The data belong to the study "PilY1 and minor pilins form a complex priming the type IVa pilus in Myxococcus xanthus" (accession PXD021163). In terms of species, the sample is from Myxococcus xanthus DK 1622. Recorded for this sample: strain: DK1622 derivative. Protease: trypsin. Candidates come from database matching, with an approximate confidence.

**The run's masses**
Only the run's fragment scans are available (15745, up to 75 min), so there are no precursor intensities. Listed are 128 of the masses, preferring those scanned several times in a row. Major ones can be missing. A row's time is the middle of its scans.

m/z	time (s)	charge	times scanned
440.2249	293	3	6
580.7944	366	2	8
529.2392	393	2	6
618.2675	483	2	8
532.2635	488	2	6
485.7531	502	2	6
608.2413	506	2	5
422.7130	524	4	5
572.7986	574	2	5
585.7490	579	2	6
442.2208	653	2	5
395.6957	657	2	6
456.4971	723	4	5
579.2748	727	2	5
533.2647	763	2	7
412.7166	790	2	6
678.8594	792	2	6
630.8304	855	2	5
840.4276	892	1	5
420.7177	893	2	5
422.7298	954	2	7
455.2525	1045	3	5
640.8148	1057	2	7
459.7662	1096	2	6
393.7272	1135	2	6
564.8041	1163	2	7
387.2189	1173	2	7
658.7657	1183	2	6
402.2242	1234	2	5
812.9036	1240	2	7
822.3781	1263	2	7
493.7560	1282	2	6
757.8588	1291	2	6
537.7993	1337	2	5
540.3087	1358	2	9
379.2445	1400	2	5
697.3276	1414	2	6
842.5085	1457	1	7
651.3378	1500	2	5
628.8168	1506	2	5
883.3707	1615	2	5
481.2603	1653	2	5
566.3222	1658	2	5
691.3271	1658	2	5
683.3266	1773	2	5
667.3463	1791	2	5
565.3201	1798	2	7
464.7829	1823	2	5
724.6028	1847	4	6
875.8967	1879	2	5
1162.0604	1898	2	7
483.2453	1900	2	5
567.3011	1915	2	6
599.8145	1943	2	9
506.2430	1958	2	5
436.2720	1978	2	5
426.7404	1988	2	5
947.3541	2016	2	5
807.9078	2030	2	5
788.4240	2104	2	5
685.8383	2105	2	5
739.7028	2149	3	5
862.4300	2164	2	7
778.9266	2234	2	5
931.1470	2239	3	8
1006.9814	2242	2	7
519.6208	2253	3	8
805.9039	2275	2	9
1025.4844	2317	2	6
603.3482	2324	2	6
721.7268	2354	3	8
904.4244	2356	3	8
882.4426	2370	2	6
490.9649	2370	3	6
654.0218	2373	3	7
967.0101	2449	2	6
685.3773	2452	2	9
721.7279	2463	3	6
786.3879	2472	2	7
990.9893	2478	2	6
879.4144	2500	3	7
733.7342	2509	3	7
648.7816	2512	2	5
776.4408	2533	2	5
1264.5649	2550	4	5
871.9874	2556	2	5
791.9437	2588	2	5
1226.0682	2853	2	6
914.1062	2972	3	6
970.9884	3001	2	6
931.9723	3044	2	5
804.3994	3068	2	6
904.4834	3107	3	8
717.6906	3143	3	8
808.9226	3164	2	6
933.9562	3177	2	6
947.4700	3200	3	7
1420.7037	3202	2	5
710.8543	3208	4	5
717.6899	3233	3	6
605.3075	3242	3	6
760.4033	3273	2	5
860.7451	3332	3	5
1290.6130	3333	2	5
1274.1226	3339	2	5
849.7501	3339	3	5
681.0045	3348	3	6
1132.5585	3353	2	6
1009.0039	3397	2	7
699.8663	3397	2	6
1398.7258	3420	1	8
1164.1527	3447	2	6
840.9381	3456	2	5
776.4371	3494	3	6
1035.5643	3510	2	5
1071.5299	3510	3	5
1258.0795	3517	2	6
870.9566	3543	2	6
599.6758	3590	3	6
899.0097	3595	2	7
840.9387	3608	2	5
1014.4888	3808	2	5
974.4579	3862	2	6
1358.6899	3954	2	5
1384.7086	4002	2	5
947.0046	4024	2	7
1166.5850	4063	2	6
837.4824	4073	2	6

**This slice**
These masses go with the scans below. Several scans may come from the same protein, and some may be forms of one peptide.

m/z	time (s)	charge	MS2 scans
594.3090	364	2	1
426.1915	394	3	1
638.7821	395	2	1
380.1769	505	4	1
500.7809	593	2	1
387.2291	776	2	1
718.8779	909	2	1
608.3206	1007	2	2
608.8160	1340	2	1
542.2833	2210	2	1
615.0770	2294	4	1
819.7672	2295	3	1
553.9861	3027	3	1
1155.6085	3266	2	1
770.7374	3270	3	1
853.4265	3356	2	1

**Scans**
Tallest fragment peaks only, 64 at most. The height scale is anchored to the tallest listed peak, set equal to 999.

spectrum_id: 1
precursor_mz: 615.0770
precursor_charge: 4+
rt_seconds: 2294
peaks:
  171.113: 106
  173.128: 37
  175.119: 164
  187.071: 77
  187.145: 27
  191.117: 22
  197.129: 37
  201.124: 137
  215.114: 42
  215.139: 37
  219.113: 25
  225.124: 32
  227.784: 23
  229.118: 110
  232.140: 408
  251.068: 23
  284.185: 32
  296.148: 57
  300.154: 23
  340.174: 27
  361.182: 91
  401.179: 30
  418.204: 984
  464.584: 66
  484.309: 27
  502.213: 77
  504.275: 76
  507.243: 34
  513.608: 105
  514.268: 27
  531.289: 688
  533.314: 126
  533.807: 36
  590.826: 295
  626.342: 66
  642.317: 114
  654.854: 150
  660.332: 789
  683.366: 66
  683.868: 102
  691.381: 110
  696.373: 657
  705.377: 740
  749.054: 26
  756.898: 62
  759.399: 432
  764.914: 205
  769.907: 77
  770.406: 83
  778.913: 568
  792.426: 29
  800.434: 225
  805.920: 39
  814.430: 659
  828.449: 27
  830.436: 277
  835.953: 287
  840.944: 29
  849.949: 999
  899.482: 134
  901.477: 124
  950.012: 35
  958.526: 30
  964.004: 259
Proposed sequence: RLVATVRPGDDAGTFAAVELGEGR, probability 99%
From: TonB-dependent receptor (MXAN_7331, Q1CVX9)
Annotation: y1 +R (175.12); y2 +G (232.14); y3 +E (361.18); y4 +G (418.20); y5 +L (531.29); y6 +E (660.33); y7 +V (759.40); y8 +A (830.44); y9 +A (901.48); b10²⁺ (533.31); b11²⁺ +D (590.83); b12²⁺ +A (626.34); b13²⁺ +G (654.85); b14²⁺ +T (705.38); b15²⁺ +F (778.91); b16²⁺ +A (814.43); b17²⁺ +A (849.95); b18²⁺ +V (899.48); b19²⁺ +E (964.00); y2-NH3 (215.11); y4-NH3 (401.18); y6-H2O (642.32); b14-H2O²⁺ (696.37); b15-H2O²⁺ (769.91); b15-NH3²⁺ (770.41); b16-NH3²⁺ (805.92); b17-H2O²⁺ (840.94); int. VA (171.11); int. TV-CO (173.13); int. DA (187.07); int. FA-CO (191.12); int. TV (201.12); int. FA (219.11); int. VE (229.12); int. AVE (300.15)

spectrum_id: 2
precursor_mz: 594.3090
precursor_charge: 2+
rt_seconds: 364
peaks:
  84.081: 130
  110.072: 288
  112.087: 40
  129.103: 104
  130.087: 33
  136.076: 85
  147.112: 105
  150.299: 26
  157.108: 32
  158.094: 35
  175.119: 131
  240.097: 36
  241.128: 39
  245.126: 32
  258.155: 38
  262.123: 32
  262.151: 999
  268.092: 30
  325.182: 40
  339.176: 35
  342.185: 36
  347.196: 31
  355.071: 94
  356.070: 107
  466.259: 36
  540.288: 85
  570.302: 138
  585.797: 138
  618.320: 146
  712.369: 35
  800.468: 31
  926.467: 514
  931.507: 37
Proposed sequence: RAVQDAAVDSR, probability 90%
From: FruC protein (MXAN_3113, Q1D7Q7)
Annotation: y1 +R (175.12); y2 +S (262.15); y6 (618.32); b5 (570.30); b7 +AA (712.37); b9 +VD (926.47); y1-H2O (157.11); y1-NH3 (158.09); y2-NH3 (245.13); parent-NH3²⁺ (585.80); immonium R-NH3 (112.09)

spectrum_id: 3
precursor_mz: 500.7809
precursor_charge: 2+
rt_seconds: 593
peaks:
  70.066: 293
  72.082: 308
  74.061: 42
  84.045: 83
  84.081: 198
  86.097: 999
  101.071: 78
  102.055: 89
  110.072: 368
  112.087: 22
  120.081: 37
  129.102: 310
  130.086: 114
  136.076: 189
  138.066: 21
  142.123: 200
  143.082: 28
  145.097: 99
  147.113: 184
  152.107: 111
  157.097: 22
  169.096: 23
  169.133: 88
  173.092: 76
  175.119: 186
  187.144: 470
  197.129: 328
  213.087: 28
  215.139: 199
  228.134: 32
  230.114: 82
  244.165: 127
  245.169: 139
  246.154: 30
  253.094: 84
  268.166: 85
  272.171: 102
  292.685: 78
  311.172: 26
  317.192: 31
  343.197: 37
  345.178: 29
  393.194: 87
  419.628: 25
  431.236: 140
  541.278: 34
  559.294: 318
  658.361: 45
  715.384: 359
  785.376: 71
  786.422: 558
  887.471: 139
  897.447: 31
Proposed sequence: LTAGVQNAAR, probability 99%
From: FruC protein (MXAN_3113, Q1D7Q7)
Annotation: y1 +R (175.12); y2 +A (246.15); y3 +A (317.19); y4 +N (431.24); y5 +Q (559.29); y6 +V (658.36); y7 +G (715.38); y8 +A (786.42); y9 +T (887.47); b2 +LT (215.14); b4 +AG (343.20); b2-H2O (197.13); b3-H2O (268.17); a2 (187.14); int. GV-CO (129.10); int. AA (143.08); int. TA-CO (145.10); int. GV (157.10); int. TA (173.09); int. VQ (228.13); int. TAG (230.11); immonium V (72.08); immonium T (74.06); immonium Q-NH3 (84.05); immonium L/I (86.10); immonium Q (101.07); immonium R-NH3 (112.09)

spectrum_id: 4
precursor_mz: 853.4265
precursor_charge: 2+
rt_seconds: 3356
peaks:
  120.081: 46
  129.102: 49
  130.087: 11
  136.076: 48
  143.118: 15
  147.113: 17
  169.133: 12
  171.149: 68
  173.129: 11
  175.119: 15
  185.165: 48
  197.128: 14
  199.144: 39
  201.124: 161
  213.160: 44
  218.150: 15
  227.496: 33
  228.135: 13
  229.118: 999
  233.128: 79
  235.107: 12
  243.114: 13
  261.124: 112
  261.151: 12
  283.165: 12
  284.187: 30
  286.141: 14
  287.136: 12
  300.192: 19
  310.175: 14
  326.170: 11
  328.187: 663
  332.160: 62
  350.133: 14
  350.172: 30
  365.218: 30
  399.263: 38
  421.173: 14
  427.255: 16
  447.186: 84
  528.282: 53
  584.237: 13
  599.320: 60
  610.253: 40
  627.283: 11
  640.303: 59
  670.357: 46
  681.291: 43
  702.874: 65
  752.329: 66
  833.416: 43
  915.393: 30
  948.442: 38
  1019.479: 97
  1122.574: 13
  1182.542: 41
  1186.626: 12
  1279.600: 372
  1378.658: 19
Proposed sequence: VEVVPYADYAAYFAK, probability 99%
From: Alpha-amylase (MXAN_5374, Q1D1E9)
Annotation: y1 +K (147.11); y2 +A (218.15); y3 +F (365.22); y4 +Y (528.28); y5 +A (599.32); y6 +A (670.36); y7 +Y (833.42); y8 +D (948.44); y9 +A (1019.48); y10 +Y (1182.54); y11 +P (1279.60); y11²⁺ (640.30); y12 +V (1378.66); b2 +VE (229.12); b3 +V (328.19); b4 +V (427.26); y1-H2O (129.10); y1-NH3 (130.09); b3-H2O (310.18); a2 (201.12); a3 (300.19); a4 (399.26); int. VP-CO (169.13); int. VV-CO (171.15); int. VP (197.13); int. VV (199.14); int. PY-CO (233.13); int. YA (235.11); int. PY (261.12); int. PYA (332.16); int. YAD (350.13); int. ADYA (421.17); int. PYAD (447.19); int. PYADY (610.25); int. PYADYA (681.29); immonium F (120.08); immonium Y (136.08)

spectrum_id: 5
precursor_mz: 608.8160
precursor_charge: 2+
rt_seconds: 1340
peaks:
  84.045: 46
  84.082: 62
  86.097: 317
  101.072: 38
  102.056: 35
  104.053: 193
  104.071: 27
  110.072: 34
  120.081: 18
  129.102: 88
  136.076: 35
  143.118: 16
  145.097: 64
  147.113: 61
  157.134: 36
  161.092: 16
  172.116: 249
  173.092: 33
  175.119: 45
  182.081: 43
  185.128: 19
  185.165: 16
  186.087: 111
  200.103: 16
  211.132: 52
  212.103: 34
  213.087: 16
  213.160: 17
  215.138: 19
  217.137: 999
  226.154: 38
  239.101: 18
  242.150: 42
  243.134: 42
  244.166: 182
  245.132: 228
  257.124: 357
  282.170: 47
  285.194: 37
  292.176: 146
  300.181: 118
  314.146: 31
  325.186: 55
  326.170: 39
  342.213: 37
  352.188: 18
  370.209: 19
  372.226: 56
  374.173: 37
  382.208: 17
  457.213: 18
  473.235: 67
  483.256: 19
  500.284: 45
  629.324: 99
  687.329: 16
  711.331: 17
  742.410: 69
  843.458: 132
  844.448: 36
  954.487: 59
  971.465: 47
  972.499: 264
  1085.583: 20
Proposed sequence: MIETIEQGAPK, probability 99%
From: Fumarylacetoacetate hydrolase (MXAN_6349, Q1CYQ0)
Annotation: y1 +K (147.11); y2 +P (244.17); y4 +GA (372.23); y5 +Q (500.28); y6 +E (629.32); y7 +I (742.41); y8 +T (843.46); y9 +E (972.50); y10 +I (1085.58); b2 +MI (245.13); b3 +E (374.17); y1-H2O (129.10); y2-H2O (226.15); y5-NH3 (483.26); y9-H2O (954.49); b4-H2O (457.21); a2 (217.14); int. QG (186.09); int. TI (215.14); int. IE (243.13); int. QGA (257.12); immonium E-H2O (84.05); immonium K-NH3 (84.08); immonium L/I (86.10); immonium Q (101.07); immonium E (102.06); immonium M (104.05)

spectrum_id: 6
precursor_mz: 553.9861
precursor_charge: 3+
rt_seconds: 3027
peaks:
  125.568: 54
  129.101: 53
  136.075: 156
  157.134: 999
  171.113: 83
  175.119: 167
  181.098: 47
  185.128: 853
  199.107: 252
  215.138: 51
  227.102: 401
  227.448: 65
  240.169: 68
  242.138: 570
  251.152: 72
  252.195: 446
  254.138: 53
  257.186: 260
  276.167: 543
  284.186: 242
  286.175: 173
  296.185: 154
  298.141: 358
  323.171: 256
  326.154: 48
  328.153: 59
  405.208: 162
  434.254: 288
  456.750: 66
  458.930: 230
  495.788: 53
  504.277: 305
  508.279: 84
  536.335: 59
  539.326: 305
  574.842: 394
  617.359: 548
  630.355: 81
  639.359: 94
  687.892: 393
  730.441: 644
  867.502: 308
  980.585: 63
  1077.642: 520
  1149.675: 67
Proposed sequence: ALTPEAPLHLLVETR, probability 99%
From: Alpha-amylase (MXAN_5374, Q1D1E9)
Annotation: y1 +R (175.12); y2 +T (276.17); y3 +E (405.21); y4 +V (504.28); y5 +L (617.36); y6 +L (730.44); y7 +H (867.50); y7²⁺ (434.25); y8 +L (980.59); y9 +P (1077.64); y9²⁺ (539.33); y10²⁺ +A (574.84); y11²⁺ +E (639.36); y12²⁺ +P (687.89); y12³⁺ (458.93); b2 +AL (185.13); b3 +T (286.18); y11-H2O²⁺ (630.36); b9-H2O²⁺ (456.75); a2 (157.13); int. TP-CO (171.11); int. TP-H2O (181.10); int. TP (199.11); int. LT (215.14); int. PE (227.10); int. LH (251.15); int. PEA (298.14); int. PEAPL (508.28)

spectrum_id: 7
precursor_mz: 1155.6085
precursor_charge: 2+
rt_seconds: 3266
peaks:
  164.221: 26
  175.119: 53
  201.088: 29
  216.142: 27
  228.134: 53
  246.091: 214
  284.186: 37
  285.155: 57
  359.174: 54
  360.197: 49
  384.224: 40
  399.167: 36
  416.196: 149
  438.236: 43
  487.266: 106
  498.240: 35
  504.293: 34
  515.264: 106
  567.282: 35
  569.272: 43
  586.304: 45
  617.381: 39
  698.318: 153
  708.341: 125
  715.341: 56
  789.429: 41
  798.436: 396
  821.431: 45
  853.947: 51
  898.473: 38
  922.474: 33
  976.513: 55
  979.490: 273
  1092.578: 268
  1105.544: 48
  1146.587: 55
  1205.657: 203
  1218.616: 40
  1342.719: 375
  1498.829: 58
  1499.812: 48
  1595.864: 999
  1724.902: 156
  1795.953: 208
Proposed sequence: MNLGVAEPGVHLLGTLGQYGQR, probability 99%
From: TonB-dependent receptor (MXAN_7331, Q1CVX9)
Annotation: y1 +R (175.12); y3 +GQ (360.20); y6 +GQY (708.34); y7 +L (821.43); y8 +T (922.47); y9 +G (979.49); y10 +L (1092.58); y11 +L (1205.66); y12 +H (1342.72); y14 +GV (1498.83); y15 +P (1595.86); y15²⁺ (798.44); y16 +E (1724.90); y17 +A (1795.95); y17²⁺ (898.47); y19²⁺ +GV (976.51); b2 +MN (246.09); b3 +L (359.17); b4 +G (416.20); b5 +V (515.26); b6 +A (586.30); b7 +E (715.34); b11 (1105.54); b12 +L (1218.62); y15-H2O²⁺ (789.43); y16-H2O²⁺ (853.95); b4-NH3 (399.17); b5-NH3 (498.24); b6-NH3 (569.27); b7-NH3 (698.32); a5 (487.27); parent-H2O²⁺ (1146.59); int. AE (201.09); int. NL (228.13); int. NLG (285.16); int. NLGV (384.22); int. PGVHL (504.29)

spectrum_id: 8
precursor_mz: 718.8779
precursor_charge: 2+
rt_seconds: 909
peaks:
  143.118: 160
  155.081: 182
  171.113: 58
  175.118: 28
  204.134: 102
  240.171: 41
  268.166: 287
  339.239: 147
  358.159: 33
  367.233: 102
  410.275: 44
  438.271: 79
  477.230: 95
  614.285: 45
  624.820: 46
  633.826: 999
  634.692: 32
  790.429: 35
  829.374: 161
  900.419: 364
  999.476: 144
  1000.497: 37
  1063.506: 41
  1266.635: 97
Proposed sequence: AVPGLVASQHSGEGK, probability 99%
From: TonB-dependent receptor (MXAN_7331, Q1CVX9)
Annotation: y2 +GK (204.13); y5 +SGE (477.23); y6 +H (614.29); y8 +SQ (829.37); y9 +A (900.42); y10 +V (999.48); y13 +PGL (1266.64); y13²⁺ (633.83); b2 +AV (171.11); b3 +P (268.17); b5 +GL (438.27); y13-H2O²⁺ (624.82); a2 (143.12); a3 (240.17); a5 (410.28); int. PG (155.08); int. VPGL (367.23)

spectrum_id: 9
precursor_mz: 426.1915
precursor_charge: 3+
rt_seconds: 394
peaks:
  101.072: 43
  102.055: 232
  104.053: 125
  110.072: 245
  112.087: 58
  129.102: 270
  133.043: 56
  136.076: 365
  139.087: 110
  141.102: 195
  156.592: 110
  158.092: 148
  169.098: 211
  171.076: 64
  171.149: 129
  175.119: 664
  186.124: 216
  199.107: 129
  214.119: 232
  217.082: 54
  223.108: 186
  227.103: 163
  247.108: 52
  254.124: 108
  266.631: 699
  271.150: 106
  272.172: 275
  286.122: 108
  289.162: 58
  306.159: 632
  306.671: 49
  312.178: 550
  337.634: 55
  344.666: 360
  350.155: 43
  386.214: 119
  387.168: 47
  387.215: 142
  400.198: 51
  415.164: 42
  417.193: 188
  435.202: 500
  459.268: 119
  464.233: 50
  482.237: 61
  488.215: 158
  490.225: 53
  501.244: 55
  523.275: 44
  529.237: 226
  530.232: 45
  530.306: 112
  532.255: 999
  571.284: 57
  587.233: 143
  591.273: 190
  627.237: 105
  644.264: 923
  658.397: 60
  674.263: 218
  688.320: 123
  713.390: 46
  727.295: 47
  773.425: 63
Proposed sequence: NREEDTPEMR, probability 99%
From: DNA-binding protein (MXAN_7467, Q1CVK2)
Annotation: y1 +R (175.12); y2 +M (306.16); y3 +E (435.20); y4 +P (532.26); y4²⁺ (266.63); b2 +NR (271.15); b3 +E (400.20); b4 +E (529.24); b5 +D (644.26); y1-NH3 (158.09); y3-H2O (417.19); b2-NH3 (254.12); b5-NH3 (627.24); b6-H2O (727.30); a4 (501.24); int. TP (199.11); int. DT (217.08); int. PE (227.10); immonium E (102.06); immonium M (104.05); immonium R-NH3 (112.09)

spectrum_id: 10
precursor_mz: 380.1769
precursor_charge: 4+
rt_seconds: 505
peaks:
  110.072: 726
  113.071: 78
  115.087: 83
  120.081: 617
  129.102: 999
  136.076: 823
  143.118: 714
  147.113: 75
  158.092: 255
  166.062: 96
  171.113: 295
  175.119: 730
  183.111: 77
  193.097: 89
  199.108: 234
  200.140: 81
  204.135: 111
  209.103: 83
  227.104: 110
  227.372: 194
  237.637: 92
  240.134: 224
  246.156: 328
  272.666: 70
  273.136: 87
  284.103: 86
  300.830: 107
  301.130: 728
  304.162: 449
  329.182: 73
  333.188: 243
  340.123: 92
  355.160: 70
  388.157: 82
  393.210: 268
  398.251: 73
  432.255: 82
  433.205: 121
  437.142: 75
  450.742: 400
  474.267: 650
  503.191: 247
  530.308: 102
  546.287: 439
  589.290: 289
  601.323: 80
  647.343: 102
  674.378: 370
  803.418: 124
Proposed sequence: YHSDDPEKLEER, probability 99%
From: SPFH/band 7 domain protein (MXAN_6542, Q1CY59)
Annotation: y1 +R (175.12); y2 +E (304.16); y3 +E (433.21); y4 +L (546.29); y5 +K (674.38); y6 +E (803.42); y7²⁺ +P (450.74); y7³⁺ (300.83); b2 +YH (301.13); b3 +S (388.16); b4 +D (503.19); y1-NH3 (158.09); y5-NH3²⁺ (329.18); y6-H2O²⁺ (393.21); a2 (273.14); int. PE-CO (199.11); int. PE (227.10); int. HSD (340.12); immonium H (110.07); immonium Y (136.08)

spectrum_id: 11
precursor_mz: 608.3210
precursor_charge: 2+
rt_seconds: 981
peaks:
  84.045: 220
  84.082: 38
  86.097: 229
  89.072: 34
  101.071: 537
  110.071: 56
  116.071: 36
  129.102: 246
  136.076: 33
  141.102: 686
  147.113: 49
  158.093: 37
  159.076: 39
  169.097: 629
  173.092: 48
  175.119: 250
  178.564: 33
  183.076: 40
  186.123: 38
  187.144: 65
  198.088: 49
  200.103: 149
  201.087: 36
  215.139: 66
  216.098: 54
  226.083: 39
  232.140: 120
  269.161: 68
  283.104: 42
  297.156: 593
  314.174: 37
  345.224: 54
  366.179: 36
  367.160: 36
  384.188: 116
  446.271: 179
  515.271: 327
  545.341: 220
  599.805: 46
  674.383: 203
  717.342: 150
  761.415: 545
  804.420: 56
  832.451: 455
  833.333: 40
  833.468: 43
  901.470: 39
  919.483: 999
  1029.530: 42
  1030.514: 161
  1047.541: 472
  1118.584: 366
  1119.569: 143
Proposed sequence: PAQSASEVTLGR, probability 99%
From: TonB-dependent receptor (MXAN_7331, Q1CVX9)
Annotation: y1 +R (175.12); y2 +G (232.14); y3 +L (345.22); y4 +T (446.27); y5 +V (545.34); y6 +E (674.38); y7 +S (761.42); y8 +A (832.45); y9 +S (919.48); y10 +Q (1047.54); y11 +A (1118.58); b2 +PA (169.10); b3 +Q (297.16); b4 +S (384.19); y1-NH3 (158.09); y9-H2O (901.47); y10-H2O (1029.53); y10-NH3 (1030.51); y10-H2O²⁺ (515.27); b4-H2O (366.18); b4-NH3 (367.16); a2 (141.10); a3 (269.16); parent-NH3²⁺ (599.81); int. SA (159.08); int. TL-CO (187.14); int. QS-H2O (198.09); int. AQ (200.10); int. TL (215.14); int. QS (216.10); immonium E-H2O (84.05); immonium L/I (86.10); immonium Q (101.07)

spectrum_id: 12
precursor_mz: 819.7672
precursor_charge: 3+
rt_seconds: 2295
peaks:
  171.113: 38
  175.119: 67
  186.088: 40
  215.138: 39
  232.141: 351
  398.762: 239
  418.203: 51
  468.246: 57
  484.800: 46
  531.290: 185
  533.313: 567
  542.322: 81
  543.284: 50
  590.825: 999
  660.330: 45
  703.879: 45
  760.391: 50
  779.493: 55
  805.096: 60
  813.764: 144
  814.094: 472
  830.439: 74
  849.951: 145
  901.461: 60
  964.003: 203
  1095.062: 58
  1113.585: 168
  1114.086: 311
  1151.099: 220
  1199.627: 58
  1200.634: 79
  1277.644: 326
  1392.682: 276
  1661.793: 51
The same neutral mass as scan 1, in a different charge state and at about the same time. Shared peaks include that scan's b19²⁺, y1, y2, y4, y5, y6, y8 and y9.
Proposed sequence: RLVATVRPGDDAGTFAAVELGEGR, probability 99%
From: TonB-dependent receptor (MXAN_7331, Q1CVX9)
Annotation: y1 +R (175.12); y2 +G (232.14); y4 +GE (418.20); y5 +L (531.29); y6 +E (660.33); y8 +AV (830.44); y9 +A (901.46); y13 (1277.64); y14 +D (1392.68); y17 +PGD (1661.79); y23²⁺ (1151.10); b7²⁺ (398.76); b10²⁺ +PGD (533.31); b11²⁺ +D (590.83); b17²⁺ (849.95); b19²⁺ +VE (964.00); b22²⁺ +LGE (1113.59); b7-NH3 (779.49); parent-H2O³⁺ (813.76); parent-NH3³⁺ (814.09); int. VA (171.11); b22²⁺ M+1 (1114.09)

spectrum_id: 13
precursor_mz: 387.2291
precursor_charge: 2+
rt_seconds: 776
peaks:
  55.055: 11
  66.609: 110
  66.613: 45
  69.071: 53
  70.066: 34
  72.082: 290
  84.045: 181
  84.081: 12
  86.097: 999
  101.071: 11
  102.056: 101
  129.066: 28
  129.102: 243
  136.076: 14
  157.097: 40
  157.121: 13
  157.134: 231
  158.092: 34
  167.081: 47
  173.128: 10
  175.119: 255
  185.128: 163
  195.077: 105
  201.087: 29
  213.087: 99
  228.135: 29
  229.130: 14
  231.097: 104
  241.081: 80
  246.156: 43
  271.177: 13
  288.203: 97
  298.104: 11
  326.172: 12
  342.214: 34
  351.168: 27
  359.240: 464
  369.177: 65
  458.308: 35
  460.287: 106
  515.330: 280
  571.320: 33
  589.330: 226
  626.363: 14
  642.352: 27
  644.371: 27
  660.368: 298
Proposed sequence: IAETLAR, probability 95%
From: Alpha-amylase (MXAN_5374, Q1D1E9)
Annotation: y1 +R (175.12); y2 +A (246.16); y3 +L (359.24); y4 +T (460.29); y5 +E (589.33); y6 +A (660.37); b2 +IA (185.13); y1-NH3 (158.09); y2-NH3 (229.13); y3-NH3 (342.21); y5-H2O (571.32); y6-H2O (642.35); a2 (157.13); int. AE (201.09); int. ET-H2O (213.09); int. ET (231.10); immonium E-H2O (84.05); immonium L/I (86.10); immonium E (102.06)

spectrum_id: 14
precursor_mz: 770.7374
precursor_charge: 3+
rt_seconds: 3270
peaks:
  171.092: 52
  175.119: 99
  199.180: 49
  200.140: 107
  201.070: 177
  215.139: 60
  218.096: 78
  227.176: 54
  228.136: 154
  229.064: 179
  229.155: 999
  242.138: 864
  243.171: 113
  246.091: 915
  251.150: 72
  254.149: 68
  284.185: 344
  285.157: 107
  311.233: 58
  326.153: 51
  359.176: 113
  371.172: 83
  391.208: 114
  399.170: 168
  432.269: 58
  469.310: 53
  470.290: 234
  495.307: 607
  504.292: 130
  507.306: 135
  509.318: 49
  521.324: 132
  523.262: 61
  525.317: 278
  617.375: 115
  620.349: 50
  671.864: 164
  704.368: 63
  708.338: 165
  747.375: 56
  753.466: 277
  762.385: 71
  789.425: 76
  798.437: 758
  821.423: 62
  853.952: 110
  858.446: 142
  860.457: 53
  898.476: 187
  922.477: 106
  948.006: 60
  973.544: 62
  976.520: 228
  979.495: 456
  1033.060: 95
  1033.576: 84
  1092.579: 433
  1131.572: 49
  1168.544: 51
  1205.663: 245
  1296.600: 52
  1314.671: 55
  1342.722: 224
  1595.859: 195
The same neutral mass as scan 7, at another charge and at about the same time. The peaks in common include scan 7's y9, y10, y11, y12, y15, y15²⁺, y17²⁺ and y19²⁺.
Proposed sequence: MNLGVAEPGVHLLGTLGQYGQR, probability 99%
From: TonB-dependent receptor (MXAN_7331, Q1CVX9)
Annotation: y1 +R (175.12); y4 +YGQ (523.26); y6 +GQ (708.34); y7 +L (821.42); y8 +T (922.48); y9 +G (979.50); y10 +L (1092.58); y11 +L (1205.66); y12 +H (1342.72); y12²⁺ (671.86); y15 +PGV (1595.86); y15²⁺ (798.44); y17²⁺ +AE (898.48); y18²⁺ +V (948.01); y19²⁺ +G (976.52); y20²⁺ +L (1033.06); b2 +MN (246.09); b3 +L (359.18); y15-H2O²⁺ (789.43); y16-H2O²⁺ (853.95); b2-NH3 (229.06); b4-NH3 (399.17); a2 (218.10); int. LL-CO (199.18); int. NL-CO (200.14); int. TL (215.14); int. LL (227.18); int. NL (228.14); int. HL (251.15); int. PGV (254.15); int. NLG (285.16); int. PGVH (391.21); int. PGVHL (504.29); int. PGVHLL (617.38)

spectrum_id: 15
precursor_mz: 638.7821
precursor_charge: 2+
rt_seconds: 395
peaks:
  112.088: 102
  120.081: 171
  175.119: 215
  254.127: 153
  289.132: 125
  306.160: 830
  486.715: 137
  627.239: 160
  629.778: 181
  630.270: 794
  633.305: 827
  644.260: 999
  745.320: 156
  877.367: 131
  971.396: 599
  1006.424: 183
The same neutral mass as scan 9, at another charge and at about the same time. Shared peaks include scan 9's b5, y1 and y2.
Proposed sequence: NREEDTPEMR, probability 99%
From: DNA-binding protein (MXAN_7467, Q1CVK2)
Annotation: y1 +R (175.12); y2 +M (306.16); y5 +TPE (633.31); y7 +ED (877.37); y8 +E (1006.42); b5 (644.26); b6 +T (745.32); b8 +PE (971.40); y2-NH3 (289.13); b2-NH3 (254.13); b5-NH3 (627.24); parent-H2O²⁺ (629.78); parent-NH3²⁺ (630.27); immonium R-NH3 (112.09)

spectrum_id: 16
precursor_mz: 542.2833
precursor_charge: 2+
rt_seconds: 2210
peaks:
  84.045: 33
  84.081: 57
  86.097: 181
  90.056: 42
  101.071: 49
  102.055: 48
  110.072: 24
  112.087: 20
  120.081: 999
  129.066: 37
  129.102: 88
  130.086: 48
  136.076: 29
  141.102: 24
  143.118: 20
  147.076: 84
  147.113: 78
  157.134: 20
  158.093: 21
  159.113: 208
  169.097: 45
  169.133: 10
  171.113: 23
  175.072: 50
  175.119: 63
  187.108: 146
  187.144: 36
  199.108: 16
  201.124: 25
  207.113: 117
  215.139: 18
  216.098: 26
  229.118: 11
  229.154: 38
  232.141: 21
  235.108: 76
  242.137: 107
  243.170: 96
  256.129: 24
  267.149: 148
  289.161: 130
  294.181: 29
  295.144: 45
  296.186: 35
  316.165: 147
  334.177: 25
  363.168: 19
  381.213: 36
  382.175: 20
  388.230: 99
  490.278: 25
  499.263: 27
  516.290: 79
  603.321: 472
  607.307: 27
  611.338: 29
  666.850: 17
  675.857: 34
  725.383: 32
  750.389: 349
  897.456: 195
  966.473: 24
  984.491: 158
Proposed sequence: VSFFSQVGGR, probability 99%
From: Alpha-amylase (MXAN_5374, Q1D1E9)
Annotation: y1 +R (175.12); y2 +G (232.14); y3 +G (289.16); y4 +V (388.23); y5 +Q (516.29); y6 +S (603.32); y7 +F (750.39); y8 +F (897.46); y9 +S (984.49); b2 +VS (187.11); b3 +F (334.18); y1-NH3 (158.09); y5-NH3 (499.26); y9-H2O (966.47); b2-H2O (169.10); b3-H2O (316.17); a2 (159.11); int. SF-CO (207.11); int. SQ (216.10); int. SF (235.11); int. FF-CO (267.15); int. FF (295.14); int. FSQ (363.17); int. SFF (382.18); immonium Q-NH3 (84.05); immonium Q (101.07); immonium R-NH3 (112.09); immonium F (120.08)

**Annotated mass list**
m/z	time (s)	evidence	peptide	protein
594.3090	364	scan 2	RAVQDAAVDSR	FruC protein (Q1D7Q7)
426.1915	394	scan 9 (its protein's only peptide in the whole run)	NREEDTPEMR	DNA-binding protein (Q1CVK2) (rests on one peptide)
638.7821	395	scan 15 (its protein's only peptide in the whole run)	NREEDTPEMR	DNA-binding protein (Q1CVK2) (rests on one peptide)
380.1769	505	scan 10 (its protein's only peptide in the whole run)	YHSDDPEKLEER	SPFH/band 7 domain protein (Q1CY59) (rests on one peptide)
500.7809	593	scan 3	LTAGVQNAAR	FruC protein (Q1D7Q7)
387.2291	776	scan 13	IAETLAR	Alpha-amylase (Q1D1E9)
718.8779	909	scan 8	AVPGLVASQHSGEGK	TonB-dependent receptor (Q1CVX9)
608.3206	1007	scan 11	PAQSASEVTLGR	TonB-dependent receptor (Q1CVX9)
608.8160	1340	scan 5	MIETIEQGAPK	Fumarylacetoacetate hydrolase (Q1CYQ0)
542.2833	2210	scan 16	VSFFSQVGGR	Alpha-amylase (Q1D1E9)
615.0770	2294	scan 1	RLVATVRPGDDAGTFAAVELGEGR	TonB-dependent receptor (Q1CVX9)
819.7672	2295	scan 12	RLVATVRPGDDAGTFAAVELGEGR	TonB-dependent receptor (Q1CVX9)
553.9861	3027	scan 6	ALTPEAPLHLLVETR	Alpha-amylase (Q1D1E9)
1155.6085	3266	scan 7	MNLGVAEPGVHLLGTLGQYGQR	TonB-dependent receptor (Q1CVX9)
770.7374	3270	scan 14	MNLGVAEPGVHLLGTLGQYGQR	TonB-dependent receptor (Q1CVX9)
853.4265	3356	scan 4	VEVVPYADYAAYFAK	Alpha-amylase (Q1D1E9)

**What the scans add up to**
- Scans 1, 7, 8, 11, 12 and 14: 4 peptides of TonB-dependent receptor (MXAN_7331, Q1CVX9). These scans cover residues 159-170, 187-201 and 274-319 of its 803 residues.
- Scans 2 and 3: 2 peptides of FruC protein (MXAN_3113, Q1D7Q7). These scans cover residues 111-131 of its 142 residues.
- Scans 4, 6, 13 and 16: 4 peptides of Alpha-amylase (MXAN_5374, Q1D1E9). These scans cover residues 67-73, 78-92 and 105-129 of its 789 residues.